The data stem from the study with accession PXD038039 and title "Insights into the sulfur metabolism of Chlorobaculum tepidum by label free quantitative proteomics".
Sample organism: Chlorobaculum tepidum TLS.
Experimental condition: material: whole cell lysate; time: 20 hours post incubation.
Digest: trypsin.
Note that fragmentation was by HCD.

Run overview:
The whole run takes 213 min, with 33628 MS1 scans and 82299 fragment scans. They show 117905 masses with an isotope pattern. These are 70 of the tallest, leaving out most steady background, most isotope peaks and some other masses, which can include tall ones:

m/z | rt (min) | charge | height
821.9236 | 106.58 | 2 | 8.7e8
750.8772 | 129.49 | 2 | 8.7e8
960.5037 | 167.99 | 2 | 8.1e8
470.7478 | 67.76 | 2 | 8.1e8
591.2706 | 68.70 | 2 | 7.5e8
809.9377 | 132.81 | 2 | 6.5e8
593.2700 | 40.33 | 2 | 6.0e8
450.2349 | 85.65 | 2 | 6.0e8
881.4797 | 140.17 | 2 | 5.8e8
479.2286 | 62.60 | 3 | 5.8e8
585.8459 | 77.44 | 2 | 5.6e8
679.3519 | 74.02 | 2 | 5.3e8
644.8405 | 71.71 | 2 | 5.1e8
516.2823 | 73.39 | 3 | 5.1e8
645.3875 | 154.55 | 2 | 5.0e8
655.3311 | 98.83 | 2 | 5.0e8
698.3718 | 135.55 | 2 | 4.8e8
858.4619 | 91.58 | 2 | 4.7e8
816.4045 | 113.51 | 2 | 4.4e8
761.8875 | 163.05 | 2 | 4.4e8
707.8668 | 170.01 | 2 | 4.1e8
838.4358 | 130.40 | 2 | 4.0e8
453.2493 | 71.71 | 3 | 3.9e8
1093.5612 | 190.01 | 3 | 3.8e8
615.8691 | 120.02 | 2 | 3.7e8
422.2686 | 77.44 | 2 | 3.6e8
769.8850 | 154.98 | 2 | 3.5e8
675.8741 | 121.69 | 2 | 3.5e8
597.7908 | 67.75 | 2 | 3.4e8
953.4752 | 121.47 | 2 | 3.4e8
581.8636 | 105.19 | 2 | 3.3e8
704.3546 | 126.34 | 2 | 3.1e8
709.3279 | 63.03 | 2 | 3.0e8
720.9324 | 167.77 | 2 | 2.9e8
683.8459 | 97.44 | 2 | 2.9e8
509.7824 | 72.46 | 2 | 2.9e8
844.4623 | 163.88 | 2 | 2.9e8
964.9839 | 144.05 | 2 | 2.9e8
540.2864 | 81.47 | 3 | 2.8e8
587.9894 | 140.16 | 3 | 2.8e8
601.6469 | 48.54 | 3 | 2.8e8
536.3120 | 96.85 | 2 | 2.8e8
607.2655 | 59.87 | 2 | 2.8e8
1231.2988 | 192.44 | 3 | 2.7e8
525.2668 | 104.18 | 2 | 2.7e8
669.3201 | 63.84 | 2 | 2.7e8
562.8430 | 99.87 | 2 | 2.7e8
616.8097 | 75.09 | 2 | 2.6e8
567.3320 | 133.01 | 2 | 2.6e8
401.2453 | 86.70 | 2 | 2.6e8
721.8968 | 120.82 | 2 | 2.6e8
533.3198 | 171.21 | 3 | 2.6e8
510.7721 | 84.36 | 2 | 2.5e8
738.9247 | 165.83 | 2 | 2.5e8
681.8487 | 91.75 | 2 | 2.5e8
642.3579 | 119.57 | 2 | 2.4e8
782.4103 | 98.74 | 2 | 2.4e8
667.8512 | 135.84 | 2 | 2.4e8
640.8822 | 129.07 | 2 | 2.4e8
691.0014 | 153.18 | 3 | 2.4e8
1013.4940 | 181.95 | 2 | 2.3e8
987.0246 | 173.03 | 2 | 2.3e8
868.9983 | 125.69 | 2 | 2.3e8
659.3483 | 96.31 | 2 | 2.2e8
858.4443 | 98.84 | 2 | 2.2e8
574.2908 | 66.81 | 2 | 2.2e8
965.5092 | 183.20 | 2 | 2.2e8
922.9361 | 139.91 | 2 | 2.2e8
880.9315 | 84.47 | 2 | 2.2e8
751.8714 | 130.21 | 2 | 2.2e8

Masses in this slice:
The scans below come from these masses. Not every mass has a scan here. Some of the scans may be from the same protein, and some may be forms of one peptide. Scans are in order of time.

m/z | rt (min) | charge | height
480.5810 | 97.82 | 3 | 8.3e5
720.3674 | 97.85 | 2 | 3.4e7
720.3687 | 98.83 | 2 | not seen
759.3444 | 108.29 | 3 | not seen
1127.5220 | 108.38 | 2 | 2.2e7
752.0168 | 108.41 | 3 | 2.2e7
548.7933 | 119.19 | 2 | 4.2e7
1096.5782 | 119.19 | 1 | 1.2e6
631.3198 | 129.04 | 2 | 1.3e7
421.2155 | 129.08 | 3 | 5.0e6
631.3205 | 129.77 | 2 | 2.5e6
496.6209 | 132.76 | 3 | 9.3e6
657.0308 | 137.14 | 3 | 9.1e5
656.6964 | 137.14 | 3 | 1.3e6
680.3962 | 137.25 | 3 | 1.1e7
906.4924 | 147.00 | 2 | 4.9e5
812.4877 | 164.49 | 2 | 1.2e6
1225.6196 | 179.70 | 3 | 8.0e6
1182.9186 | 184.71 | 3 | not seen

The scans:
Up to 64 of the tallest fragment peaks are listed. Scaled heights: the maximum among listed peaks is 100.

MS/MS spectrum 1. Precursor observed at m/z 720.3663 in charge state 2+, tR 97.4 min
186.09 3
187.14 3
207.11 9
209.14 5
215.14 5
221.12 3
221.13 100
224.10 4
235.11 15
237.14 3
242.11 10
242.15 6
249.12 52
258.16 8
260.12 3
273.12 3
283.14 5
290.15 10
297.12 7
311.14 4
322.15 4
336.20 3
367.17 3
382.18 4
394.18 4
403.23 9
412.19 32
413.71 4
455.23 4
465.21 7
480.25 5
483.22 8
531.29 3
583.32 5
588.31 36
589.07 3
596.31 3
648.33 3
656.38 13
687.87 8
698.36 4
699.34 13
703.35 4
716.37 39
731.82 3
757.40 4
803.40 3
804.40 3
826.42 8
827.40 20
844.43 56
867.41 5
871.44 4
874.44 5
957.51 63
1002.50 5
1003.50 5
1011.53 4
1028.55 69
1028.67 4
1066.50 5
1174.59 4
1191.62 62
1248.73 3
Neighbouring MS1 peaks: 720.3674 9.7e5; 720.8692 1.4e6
Rank 1: TFYALQQGQLDR [99%]
Source protein: Alcohol dehydrogenase, iron-containing (CT1152, Q8KDA2)
Fragment annotation:
mz,ion
186.09,internal QG
207.11,internal YA-28
221.13,a2
235.11,internal YA
242.15,internal LQ
249.12,b2
273.12,y2-17
283.14,internal FY-28
290.15,y2
311.14,internal FY
382.18,internal FYA
394.18,b3-18
403.23,y3
412.19,b3
413.71,y7-18(2+)
455.23,a4
465.21,b4-18
483.22,b4
531.29,y4
588.31,y5
596.31,b5
698.36,y6-18
699.34,y6-17
716.37,y6
826.42,y7-18
827.40,y7-17
844.43,y7
957.51,y8
1011.53,y9-17
1028.55,y9
1174.59,y10-17
1191.62,y10

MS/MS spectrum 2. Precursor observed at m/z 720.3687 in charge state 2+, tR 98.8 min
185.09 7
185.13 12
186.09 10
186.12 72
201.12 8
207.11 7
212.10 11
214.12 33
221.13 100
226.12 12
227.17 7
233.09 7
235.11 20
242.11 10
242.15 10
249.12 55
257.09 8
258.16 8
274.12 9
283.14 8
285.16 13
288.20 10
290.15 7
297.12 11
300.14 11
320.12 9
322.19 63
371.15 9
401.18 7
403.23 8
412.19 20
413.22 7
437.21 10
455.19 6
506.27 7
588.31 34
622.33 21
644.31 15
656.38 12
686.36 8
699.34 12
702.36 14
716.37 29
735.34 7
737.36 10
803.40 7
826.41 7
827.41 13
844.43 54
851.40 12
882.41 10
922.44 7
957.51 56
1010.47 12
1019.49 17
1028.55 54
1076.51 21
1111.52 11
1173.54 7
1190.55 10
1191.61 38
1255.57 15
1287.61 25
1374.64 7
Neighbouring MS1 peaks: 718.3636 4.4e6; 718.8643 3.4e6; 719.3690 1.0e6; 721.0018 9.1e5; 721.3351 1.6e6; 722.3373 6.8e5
The same precursor as scan 1. Recurring here: that scan's y2, y3, y5, y6, y7, y8, y9 and y10.
Rank 1: TFYALQQGQLDR [99%]
Source protein: Alcohol dehydrogenase, iron-containing (CT1152, Q8KDA2)
Fragment annotation:
mz,ion
185.13,internal AL
186.09,internal QG
207.11,internal YA-28
221.13,a2
235.11,internal YA
242.15,internal LQ
249.12,b2
290.15,y2
403.23,y3
412.19,b3
588.31,y5
699.34,y6-17
716.37,y6
826.41,y7-18
827.41,y7-17
844.43,y7
957.51,y8
1019.49,b9-18
1028.55,y9
1191.61,y10

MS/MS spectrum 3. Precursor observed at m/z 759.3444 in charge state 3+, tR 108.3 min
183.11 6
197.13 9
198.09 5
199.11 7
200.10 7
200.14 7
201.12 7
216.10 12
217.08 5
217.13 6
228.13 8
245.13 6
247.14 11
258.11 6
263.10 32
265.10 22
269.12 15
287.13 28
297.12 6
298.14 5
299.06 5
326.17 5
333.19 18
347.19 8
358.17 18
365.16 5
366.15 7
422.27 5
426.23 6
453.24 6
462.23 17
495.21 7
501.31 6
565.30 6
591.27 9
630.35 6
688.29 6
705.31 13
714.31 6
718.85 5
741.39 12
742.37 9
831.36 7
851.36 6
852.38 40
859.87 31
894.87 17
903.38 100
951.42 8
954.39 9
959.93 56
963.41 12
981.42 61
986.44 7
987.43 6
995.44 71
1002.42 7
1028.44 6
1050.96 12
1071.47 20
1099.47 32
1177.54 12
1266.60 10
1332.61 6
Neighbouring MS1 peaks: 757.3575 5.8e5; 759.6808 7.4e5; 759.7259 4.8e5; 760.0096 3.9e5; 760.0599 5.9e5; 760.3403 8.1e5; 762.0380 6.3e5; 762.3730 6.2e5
Rank 1: unknown

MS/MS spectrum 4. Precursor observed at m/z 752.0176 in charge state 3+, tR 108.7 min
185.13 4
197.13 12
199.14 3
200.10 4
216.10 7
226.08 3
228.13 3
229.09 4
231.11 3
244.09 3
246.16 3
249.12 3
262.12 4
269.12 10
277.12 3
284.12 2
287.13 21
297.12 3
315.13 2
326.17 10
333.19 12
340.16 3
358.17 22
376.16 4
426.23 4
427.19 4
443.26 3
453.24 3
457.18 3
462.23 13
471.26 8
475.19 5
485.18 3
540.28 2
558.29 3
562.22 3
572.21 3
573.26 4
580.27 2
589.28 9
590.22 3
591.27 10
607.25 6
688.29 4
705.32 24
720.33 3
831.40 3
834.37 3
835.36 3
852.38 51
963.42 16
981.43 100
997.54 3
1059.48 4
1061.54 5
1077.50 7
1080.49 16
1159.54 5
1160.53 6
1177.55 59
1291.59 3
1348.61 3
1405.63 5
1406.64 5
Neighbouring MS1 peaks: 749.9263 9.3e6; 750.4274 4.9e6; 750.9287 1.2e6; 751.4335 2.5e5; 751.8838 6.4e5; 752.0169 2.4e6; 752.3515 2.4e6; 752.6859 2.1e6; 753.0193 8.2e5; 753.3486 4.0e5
Rank 1: ASQALSGSFGGNPVEFNEESAR [99%]
Source protein: Alcohol dehydrogenase, iron-containing (CT1152, Q8KDA2)
Fragment annotation:
mz,ion
185.13,internal AL
197.13,internal PV
200.10,internal QA
216.10,internal SQ
226.08,internal NE-18
229.09,internal GGN
244.09,internal NE
246.16,y2
249.12,internal EF-28
262.12,internal FN
269.12,b3-18
277.12,internal EF
287.13,b3
326.17,internal PVE
333.19,y3
340.16,b4-18
358.17,b4
376.16,internal FGGN
443.26,a5
453.24,b5-18
462.23,y4
471.26,b5
540.28,b6-18
558.29,b6
573.26,y5-18
580.27,y10-18(2+)
589.28,y10(2+)
591.27,y5
688.29,y6-17
705.32,y6
831.40,b9-18
834.37,y7-18
835.36,y7-17
852.38,y7
963.42,y8-18
981.43,y8
1059.48,b12-18
1077.50,b12
1080.49,y9
1159.54,y10-18
1160.53,y10-17
1177.55,y10
1291.59,y11
1348.61,y12
1405.63,y13
1406.64,y13+i

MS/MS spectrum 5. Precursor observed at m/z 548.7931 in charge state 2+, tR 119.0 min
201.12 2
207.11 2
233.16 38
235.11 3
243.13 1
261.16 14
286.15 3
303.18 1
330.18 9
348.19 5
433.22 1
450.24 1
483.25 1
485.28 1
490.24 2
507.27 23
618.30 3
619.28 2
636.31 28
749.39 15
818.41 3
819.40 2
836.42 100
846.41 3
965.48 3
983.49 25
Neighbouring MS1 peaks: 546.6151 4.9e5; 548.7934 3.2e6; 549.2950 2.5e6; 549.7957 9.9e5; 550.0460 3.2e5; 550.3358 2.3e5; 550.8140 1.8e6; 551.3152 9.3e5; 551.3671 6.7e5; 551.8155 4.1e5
Rank 1: IFSIEGFQR [99%]
Source protein: Alcohol dehydrogenase, iron-containing (CT1152, Q8KDA2)
Fragment annotation:
mz,ion
201.12,internal SI
207.11,internal FS-28
233.16,a2
235.11,internal FS
243.13,internal IE
261.16,b2
286.15,y2-17
303.18,y2
330.18,b3-18
348.19,b3
433.22,y3-17
450.24,y3
483.25,y8-18(2+)
490.24,y4-17
507.27,y4
618.30,y5-18
619.28,y5-17
636.31,y5
749.39,y6
818.41,y7-18
819.40,y7-17
836.42,y7
965.48,y8-18
983.49,y8

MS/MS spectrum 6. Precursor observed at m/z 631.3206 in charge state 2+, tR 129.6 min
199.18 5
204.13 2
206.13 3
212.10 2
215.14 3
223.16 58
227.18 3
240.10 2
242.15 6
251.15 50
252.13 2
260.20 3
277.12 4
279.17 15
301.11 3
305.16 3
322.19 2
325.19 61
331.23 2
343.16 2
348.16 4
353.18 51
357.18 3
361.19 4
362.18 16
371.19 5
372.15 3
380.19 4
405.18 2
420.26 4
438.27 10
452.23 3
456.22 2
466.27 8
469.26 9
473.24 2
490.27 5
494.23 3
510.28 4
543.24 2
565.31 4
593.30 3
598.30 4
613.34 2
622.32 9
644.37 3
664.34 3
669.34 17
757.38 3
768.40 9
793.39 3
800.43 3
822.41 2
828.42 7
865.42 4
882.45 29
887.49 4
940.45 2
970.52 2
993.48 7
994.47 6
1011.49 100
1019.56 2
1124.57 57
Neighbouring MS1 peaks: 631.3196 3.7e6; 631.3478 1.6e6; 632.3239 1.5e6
Rank 1: HLENVAEFFR [99%]
Source protein: Alcohol dehydrogenase, iron-containing (CT1152, Q8KDA2)
Fragment annotation:
mz,ion
223.16,a2
251.15,b2
277.12,internal EF
305.16,y2-17
322.19,y2
343.16,internal ENV
348.16,internal AEF
357.18,internal LEN
362.18,b3-18
380.19,b3
452.23,y3-17
469.26,y3
494.23,b4
565.31,a5
593.30,b5
598.30,y4
622.32,prec-18(2+)
664.34,b6
669.34,y5
768.40,y6
793.39,b7
865.42,y7-17
882.45,y7
940.45,b8
993.48,y8-18
994.47,y8-17
1011.49,y8
1124.57,y9
Another precursor seems to contribute: RPSDVTTAIQDATGM(ox)ALK, charge 3, m/z 630.99; its peaks: y2 260.20, y3 331.23, b4 456.22, b7 757.38, y8 822.41, b8 828.42

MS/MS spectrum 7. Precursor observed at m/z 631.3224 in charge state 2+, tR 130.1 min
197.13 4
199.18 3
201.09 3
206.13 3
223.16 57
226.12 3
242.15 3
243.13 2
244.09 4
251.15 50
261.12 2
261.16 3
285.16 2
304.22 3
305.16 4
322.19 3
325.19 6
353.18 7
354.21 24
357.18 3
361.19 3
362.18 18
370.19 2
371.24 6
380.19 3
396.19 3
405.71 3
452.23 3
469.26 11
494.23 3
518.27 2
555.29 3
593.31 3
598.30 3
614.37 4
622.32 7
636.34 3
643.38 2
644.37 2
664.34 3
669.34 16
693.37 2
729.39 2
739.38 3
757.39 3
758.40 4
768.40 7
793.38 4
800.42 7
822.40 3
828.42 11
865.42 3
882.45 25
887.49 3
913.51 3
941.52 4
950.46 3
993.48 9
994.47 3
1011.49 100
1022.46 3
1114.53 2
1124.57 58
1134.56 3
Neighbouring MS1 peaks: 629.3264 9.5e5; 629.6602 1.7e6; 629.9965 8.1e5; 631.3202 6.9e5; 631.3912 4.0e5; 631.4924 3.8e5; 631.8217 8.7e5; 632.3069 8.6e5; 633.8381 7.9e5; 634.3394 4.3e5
Same precursor as scan 6. Recurring here: that scan's y2, y3, y4, y5, y6, y7, y8 and y9.
Rank 1: HLENVAEFFR [99%]
Source protein: Alcohol dehydrogenase, iron-containing (CT1152, Q8KDA2)
Fragment annotation:
mz,ion
201.09,internal AE
223.16,a2
243.13,internal LE
244.09,internal EN
251.15,b2
285.16,internal NVA
305.16,y2-17
322.19,y2
357.18,internal LEN
362.18,b3-18
380.19,b3
452.23,y3-17
469.26,y3
494.23,b4
593.31,b5
598.30,y4
622.32,prec-18(2+)
664.34,b6
669.34,y5
768.40,y6
793.38,b7
865.42,y7-17
882.45,y7
993.48,y8-18
994.47,y8-17
1011.49,y8
1124.57,y9
Another precursor seems to contribute: RPSDVTTAIQDATGM(ox)ALK, charge 3, m/z 630.99; its peaks: b5 555.29, y6 636.34, b7 757.39, y8 822.40, b8 828.42, y9 950.46

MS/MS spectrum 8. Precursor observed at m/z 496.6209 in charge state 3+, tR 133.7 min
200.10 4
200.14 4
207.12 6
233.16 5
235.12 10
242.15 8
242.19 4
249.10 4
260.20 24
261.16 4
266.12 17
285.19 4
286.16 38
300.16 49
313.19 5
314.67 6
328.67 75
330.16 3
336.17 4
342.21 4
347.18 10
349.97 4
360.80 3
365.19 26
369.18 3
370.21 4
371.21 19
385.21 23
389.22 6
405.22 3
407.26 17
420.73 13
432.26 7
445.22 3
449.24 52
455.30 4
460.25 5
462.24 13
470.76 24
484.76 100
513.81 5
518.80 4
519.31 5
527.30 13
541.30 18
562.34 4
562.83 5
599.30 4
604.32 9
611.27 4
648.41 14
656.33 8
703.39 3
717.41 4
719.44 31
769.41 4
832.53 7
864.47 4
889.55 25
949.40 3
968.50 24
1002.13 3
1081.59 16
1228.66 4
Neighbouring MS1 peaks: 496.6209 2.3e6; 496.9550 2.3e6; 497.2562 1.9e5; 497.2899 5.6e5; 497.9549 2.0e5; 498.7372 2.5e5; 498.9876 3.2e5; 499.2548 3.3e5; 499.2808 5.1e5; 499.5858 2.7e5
Rank 1: HQVPHGLAGAIFLK [99%]
Source protein: Alcohol dehydrogenase, iron-containing (CT1152, Q8KDA2)
Fragment annotation:
mz,ion
200.10,internal AGA
207.12,internal PH-28
233.16,internal IF-28
235.12,internal PH
242.15,internal GLA
242.19,y2-18
249.10,b2-17
260.20,y2
261.16,internal IF
266.12,b2
300.16,b5(2+)
313.19,internal LAGA
328.67,b6(2+)
347.18,b3-18
365.19,b3
385.21,b7(2+)
389.22,internal GAIF
405.22,internal PHGL
407.26,y3
420.73,b8(2+)
445.22,b4-17
449.24,b9(2+)
462.24,b4
484.76,b10(2+)
513.81,y10(2+)
541.30,b11(2+)
562.34,y11(2+)
599.30,b5
648.41,y6
656.33,b6
719.44,y7
769.41,b7
832.53,y8
889.55,y9
968.50,b10
1081.59,b11
1228.66,b12

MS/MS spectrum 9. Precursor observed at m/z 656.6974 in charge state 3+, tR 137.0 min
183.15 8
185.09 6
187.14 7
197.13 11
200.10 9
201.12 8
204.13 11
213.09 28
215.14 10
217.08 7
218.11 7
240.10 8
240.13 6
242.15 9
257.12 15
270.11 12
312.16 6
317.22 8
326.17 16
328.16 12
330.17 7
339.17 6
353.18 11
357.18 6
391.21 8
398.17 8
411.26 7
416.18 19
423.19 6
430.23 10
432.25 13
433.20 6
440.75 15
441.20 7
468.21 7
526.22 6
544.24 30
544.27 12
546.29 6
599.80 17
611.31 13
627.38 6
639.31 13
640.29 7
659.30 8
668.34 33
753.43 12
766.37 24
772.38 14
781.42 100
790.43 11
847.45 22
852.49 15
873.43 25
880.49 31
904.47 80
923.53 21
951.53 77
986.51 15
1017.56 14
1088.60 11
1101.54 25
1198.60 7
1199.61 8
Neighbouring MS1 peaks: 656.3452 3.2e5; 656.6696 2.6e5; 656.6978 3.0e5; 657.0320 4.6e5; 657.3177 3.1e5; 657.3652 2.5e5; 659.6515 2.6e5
Rank 1: RELPDGLVAIGGGSTIDLGK [99%]
Source protein: Alcohol dehydrogenase, iron-containing (CT1152, Q8KDA2)
Fragment annotation:
mz,ion
185.09,internal PD-28
187.14,internal TI-28
197.13,internal TI-18
204.13,y2
213.09,internal PD
215.14,internal TI
240.13,b4-17(2+)
242.15,internal AIG
270.11,internal PDG
312.16,internal TID-18
317.22,y3
326.17,internal LPD
330.17,internal TID
391.21,b7(2+)
432.25,y4
440.75,b8(2+)
611.31,b5
668.34,b6
753.43,a7
781.42,b7
790.43,y8
847.45,y9
852.49,a8
880.49,b8
904.47,y10
923.53,a9
951.53,b9
1017.56,y11
1088.60,y12

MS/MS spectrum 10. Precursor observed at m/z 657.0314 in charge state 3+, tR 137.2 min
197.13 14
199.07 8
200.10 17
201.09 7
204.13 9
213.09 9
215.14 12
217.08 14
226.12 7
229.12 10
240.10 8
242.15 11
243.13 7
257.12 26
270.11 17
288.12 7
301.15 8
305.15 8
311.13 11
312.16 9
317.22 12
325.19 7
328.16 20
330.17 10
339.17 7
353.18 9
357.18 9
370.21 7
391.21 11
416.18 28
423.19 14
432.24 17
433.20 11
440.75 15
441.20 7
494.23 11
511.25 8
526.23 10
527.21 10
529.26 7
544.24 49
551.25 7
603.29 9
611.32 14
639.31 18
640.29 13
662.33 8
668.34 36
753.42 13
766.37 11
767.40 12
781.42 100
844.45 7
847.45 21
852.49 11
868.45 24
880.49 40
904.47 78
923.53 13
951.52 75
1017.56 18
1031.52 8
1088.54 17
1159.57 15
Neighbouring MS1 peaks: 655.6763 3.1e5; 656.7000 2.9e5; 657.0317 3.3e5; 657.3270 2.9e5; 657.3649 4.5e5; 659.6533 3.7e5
Rank 1: RELPDGLVAIGGGSTIDLGK with an M+1 precursor [99%]
Source protein: Alcohol dehydrogenase, iron-containing (CT1152, Q8KDA2)
Fragment annotation:
mz,ion
197.13,internal TI-18
204.13,y2
213.09,internal PD
215.14,internal TI
229.12,internal ID
242.15,internal AIG
243.13,internal EL
270.11,internal PDG
312.16,internal TID-18
317.22,y3
330.17,internal TID
391.21,b7(2+)
432.24,y4
440.75,b8(2+)
611.32,b5
668.34,b6
753.42,a7
781.42,b7
847.45,y9
852.49,a8
880.49,b8
904.47,y10
923.53,a9
951.52,b9
1017.56,y11

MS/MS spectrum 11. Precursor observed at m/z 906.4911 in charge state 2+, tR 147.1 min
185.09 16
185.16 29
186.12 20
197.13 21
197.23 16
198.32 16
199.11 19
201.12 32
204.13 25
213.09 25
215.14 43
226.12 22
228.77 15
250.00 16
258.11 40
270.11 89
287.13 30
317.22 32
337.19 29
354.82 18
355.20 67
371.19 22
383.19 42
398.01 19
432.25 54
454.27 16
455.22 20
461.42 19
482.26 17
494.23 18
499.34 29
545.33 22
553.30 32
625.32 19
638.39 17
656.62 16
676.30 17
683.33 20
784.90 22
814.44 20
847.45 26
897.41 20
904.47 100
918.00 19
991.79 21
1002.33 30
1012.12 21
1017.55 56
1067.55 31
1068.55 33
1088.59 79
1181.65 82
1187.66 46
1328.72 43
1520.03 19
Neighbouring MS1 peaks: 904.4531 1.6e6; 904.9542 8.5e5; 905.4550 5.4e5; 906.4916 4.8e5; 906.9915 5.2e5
Relative to scan 9, the neutral mass is about 156.10 Da lighter. The peaks in common include scan 9's y2, y3, y4, y9, y10, y11 and y12. Shifted by that mass: that scan's b7 to 625.32 (b6 here).
Rank 1: ELPDGLVAIGGGSTIDLGK [99%]
Source protein: Alcohol dehydrogenase, iron-containing (CT1152, Q8KDA2)
Fragment annotation:
mz,ion
186.12,y2-18
204.13,y2
215.14,a2
270.11,internal PDG
317.22,y3
383.19,internal LPDG
432.25,y4
482.26,internal PDGLV
494.23,b5-18
545.33,y5
553.30,internal PDGLVA
625.32,b6
847.45,y9
904.47,y10
1017.55,y11
1088.59,y12
1187.66,y13

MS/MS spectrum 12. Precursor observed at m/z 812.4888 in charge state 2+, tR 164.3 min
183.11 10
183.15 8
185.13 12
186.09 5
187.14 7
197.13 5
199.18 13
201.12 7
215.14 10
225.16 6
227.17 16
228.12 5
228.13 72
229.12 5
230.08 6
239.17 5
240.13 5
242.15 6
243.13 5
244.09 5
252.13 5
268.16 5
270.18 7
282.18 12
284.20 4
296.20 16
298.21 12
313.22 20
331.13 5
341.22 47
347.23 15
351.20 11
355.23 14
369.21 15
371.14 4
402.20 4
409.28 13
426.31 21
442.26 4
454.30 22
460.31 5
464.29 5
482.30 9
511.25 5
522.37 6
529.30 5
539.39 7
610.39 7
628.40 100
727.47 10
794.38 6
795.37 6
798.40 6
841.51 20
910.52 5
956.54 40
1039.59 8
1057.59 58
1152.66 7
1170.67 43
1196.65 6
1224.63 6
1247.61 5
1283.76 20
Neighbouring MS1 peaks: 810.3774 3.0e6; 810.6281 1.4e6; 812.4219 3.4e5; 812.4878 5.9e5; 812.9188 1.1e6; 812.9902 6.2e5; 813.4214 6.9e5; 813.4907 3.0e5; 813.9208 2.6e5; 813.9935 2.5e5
Rank 1: GVALLLTN(deam)NVPALSLK [98%]
Source protein: Alcohol dehydrogenase, iron-containing (CT1152, Q8KDA2)
Fragment annotation:
mz,ion
183.11,internal LS-18
185.13,internal AL
187.14,internal LT-28
197.13,internal VP
199.18,internal LL-28
201.12,internal LS
215.14,internal LT
227.17,internal LL
228.13,b3
230.08,internal N(deam)N
268.16,internal VPA
282.18,internal PAL
284.20,internal VAL
298.21,internal ALL
313.22,a4
331.13,internal TN(deam)N
341.22,b4
347.23,y3
369.21,internal PALS
426.31,a5
454.30,b5
460.31,y4
482.30,internal PALSL
529.30,y10(2+)
610.39,y6-18
628.40,y6
727.47,y7
841.51,y8
956.54,y9
1057.59,y10
1152.66,y11-18
1170.67,y11
1283.76,y12

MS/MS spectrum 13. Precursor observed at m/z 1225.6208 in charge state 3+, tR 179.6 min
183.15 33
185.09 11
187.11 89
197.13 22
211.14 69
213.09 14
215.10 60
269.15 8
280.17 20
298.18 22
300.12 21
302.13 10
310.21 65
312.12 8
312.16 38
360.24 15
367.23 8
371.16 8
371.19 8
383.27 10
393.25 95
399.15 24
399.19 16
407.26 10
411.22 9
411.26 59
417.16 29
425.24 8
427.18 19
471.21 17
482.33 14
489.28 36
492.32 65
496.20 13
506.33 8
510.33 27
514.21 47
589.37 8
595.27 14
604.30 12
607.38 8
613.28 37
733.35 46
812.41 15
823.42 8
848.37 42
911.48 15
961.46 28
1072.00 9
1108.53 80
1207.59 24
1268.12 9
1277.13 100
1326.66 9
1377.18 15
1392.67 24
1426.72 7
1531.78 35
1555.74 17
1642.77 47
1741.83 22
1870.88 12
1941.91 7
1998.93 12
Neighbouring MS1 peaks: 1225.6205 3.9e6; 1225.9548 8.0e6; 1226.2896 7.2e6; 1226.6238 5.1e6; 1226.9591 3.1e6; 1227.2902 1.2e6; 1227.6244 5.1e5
Rank 1: DVSDPVPLVTVPSLLGSGAEVSYNAVFIDEDEGRK [99%]
Source protein: Alcohol dehydrogenase, iron-containing (CT1152, Q8KDA2)
Fragment annotation:
mz,ion
183.15,internal PL-28
185.09,internal PS
187.11,a2
197.13,internal PV
211.14,internal PL
213.09,internal DP
215.10,b2
280.17,internal TVP-18
298.18,internal TVP
300.12,internal SDP
302.13,b3
310.21,internal VPL
312.16,internal DPV
360.24,y3
399.15,b4-18
399.19,internal VSDP
407.26,internal PVPL
411.26,internal PLVT
417.16,b4
489.28,y4
496.20,b5-18
506.33,internal PVPLV
510.33,internal PLVTV
514.21,b5
595.27,b6-18
604.30,y5
607.38,internal PVPLVT
613.28,b6
733.35,y6
823.42,b8
848.37,y7
961.46,y8
1072.00,y20(2+)
1108.53,y9
1207.59,y10
1268.12,y24-18(2+)
1277.13,y24(2+)
1326.66,y25(2+)
1377.18,y26(2+)
1392.67,y12
1426.72,y27(2+)
1531.78,y29(2+)
1555.74,y13
1642.77,y14
1741.83,y15
1870.88,y16
1941.91,y17
1998.93,y18

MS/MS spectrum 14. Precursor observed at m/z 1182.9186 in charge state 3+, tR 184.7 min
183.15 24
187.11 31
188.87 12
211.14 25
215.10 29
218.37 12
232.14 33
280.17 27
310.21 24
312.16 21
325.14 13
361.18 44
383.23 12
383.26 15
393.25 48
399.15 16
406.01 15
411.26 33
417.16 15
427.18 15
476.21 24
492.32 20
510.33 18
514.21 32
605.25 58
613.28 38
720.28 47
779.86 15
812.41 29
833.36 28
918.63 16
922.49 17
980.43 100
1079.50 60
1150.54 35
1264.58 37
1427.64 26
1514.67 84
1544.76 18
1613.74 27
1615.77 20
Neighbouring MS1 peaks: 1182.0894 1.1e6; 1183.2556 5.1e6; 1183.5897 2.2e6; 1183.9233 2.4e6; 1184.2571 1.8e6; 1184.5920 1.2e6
Compared with scan 13, the neutral mass is about 128.11 Da lighter. Recurring here: scan 13's b2, b4, b5 and b6. Moved by the same mass: scan 13's y5 to 476.21 (y4 here), y6 to 605.25 (y5 here), y7 to 720.28 (y6 here), y8 to 833.36 (y7 here), y9 to 980.43 (y8 here).
Rank 1: DVSDPVPLVTVPSLLGSGAEVSYNAVFIDEDEGR [99%]
Source protein: Alcohol dehydrogenase, iron-containing (CT1152, Q8KDA2)
Fragment annotation:
mz,ion
183.15,internal PL-28
187.11,a2
211.14,internal PL
215.10,b2
232.14,y2
310.21,internal VPL
312.16,internal DPV
361.18,y3
399.15,b4-18
411.26,internal PLVT
417.16,b4
476.21,y4
510.33,internal PLVTV
514.21,b5
605.25,y5
613.28,b6
720.28,y6
833.36,y7
922.49,b9
980.43,y8
1079.50,y9
1150.54,y10
1264.58,y11
1427.64,y12
1514.67,y13
1613.74,y14

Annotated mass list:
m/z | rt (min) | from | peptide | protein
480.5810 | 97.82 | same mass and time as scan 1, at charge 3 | TFYALQQGQLDR | Alcohol dehydrogenase, iron-containing (Q8KDA2)
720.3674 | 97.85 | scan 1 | TFYALQQGQLDR | Alcohol dehydrogenase, iron-containing (Q8KDA2)
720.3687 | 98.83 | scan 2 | TFYALQQGQLDR | Alcohol dehydrogenase, iron-containing (Q8KDA2)
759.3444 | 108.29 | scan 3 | no label | -
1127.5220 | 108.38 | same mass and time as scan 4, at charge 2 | ASQALSGSFGGNPVEFNEESAR | Alcohol dehydrogenase, iron-containing (Q8KDA2)
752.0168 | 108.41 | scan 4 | ASQALSGSFGGNPVEFNEESAR | Alcohol dehydrogenase, iron-containing (Q8KDA2)
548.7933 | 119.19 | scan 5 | IFSIEGFQR | Alcohol dehydrogenase, iron-containing (Q8KDA2)
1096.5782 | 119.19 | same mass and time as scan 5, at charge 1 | IFSIEGFQR | Alcohol dehydrogenase, iron-containing (Q8KDA2)
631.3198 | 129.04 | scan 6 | HLENVAEFFR | Alcohol dehydrogenase, iron-containing (Q8KDA2)
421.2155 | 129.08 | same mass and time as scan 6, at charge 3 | HLENVAEFFR | Alcohol dehydrogenase, iron-containing (Q8KDA2)
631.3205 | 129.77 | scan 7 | HLENVAEFFR | Alcohol dehydrogenase, iron-containing (Q8KDA2)
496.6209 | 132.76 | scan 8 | HQVPHGLAGAIFLK | Alcohol dehydrogenase, iron-containing (Q8KDA2)
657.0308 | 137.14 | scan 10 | RELPDGLVAIGGGSTIDLGK with an M+1 precursor | Alcohol dehydrogenase, iron-containing (Q8KDA2)
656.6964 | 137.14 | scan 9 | RELPDGLVAIGGGSTIDLGK | Alcohol dehydrogenase, iron-containing (Q8KDA2)
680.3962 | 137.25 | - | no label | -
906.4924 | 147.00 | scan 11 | ELPDGLVAIGGGSTIDLGK | Alcohol dehydrogenase, iron-containing (Q8KDA2)
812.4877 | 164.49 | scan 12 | GVALLLTN(deam)NVPALSLK | Alcohol dehydrogenase, iron-containing (Q8KDA2)
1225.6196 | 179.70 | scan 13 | DVSDPVPLVTVPSLLGSGAEVSYNAVFIDEDEGRK | Alcohol dehydrogenase, iron-containing (Q8KDA2)
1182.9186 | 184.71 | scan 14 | DVSDPVPLVTVPSLLGSGAEVSYNAVFIDEDEGR | Alcohol dehydrogenase, iron-containing (Q8KDA2)

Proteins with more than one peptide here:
- Scans 1, 2, 4, 5, 6, 7, 8, 9, 10, 11, 12, 13 and 14: 10 peptides of Alcohol dehydrogenase, iron-containing (CT1152, Q8KDA2). These scans cover residues 74-119, 124-158, 212-232, 269-282 and 349-370 of its 377 residues.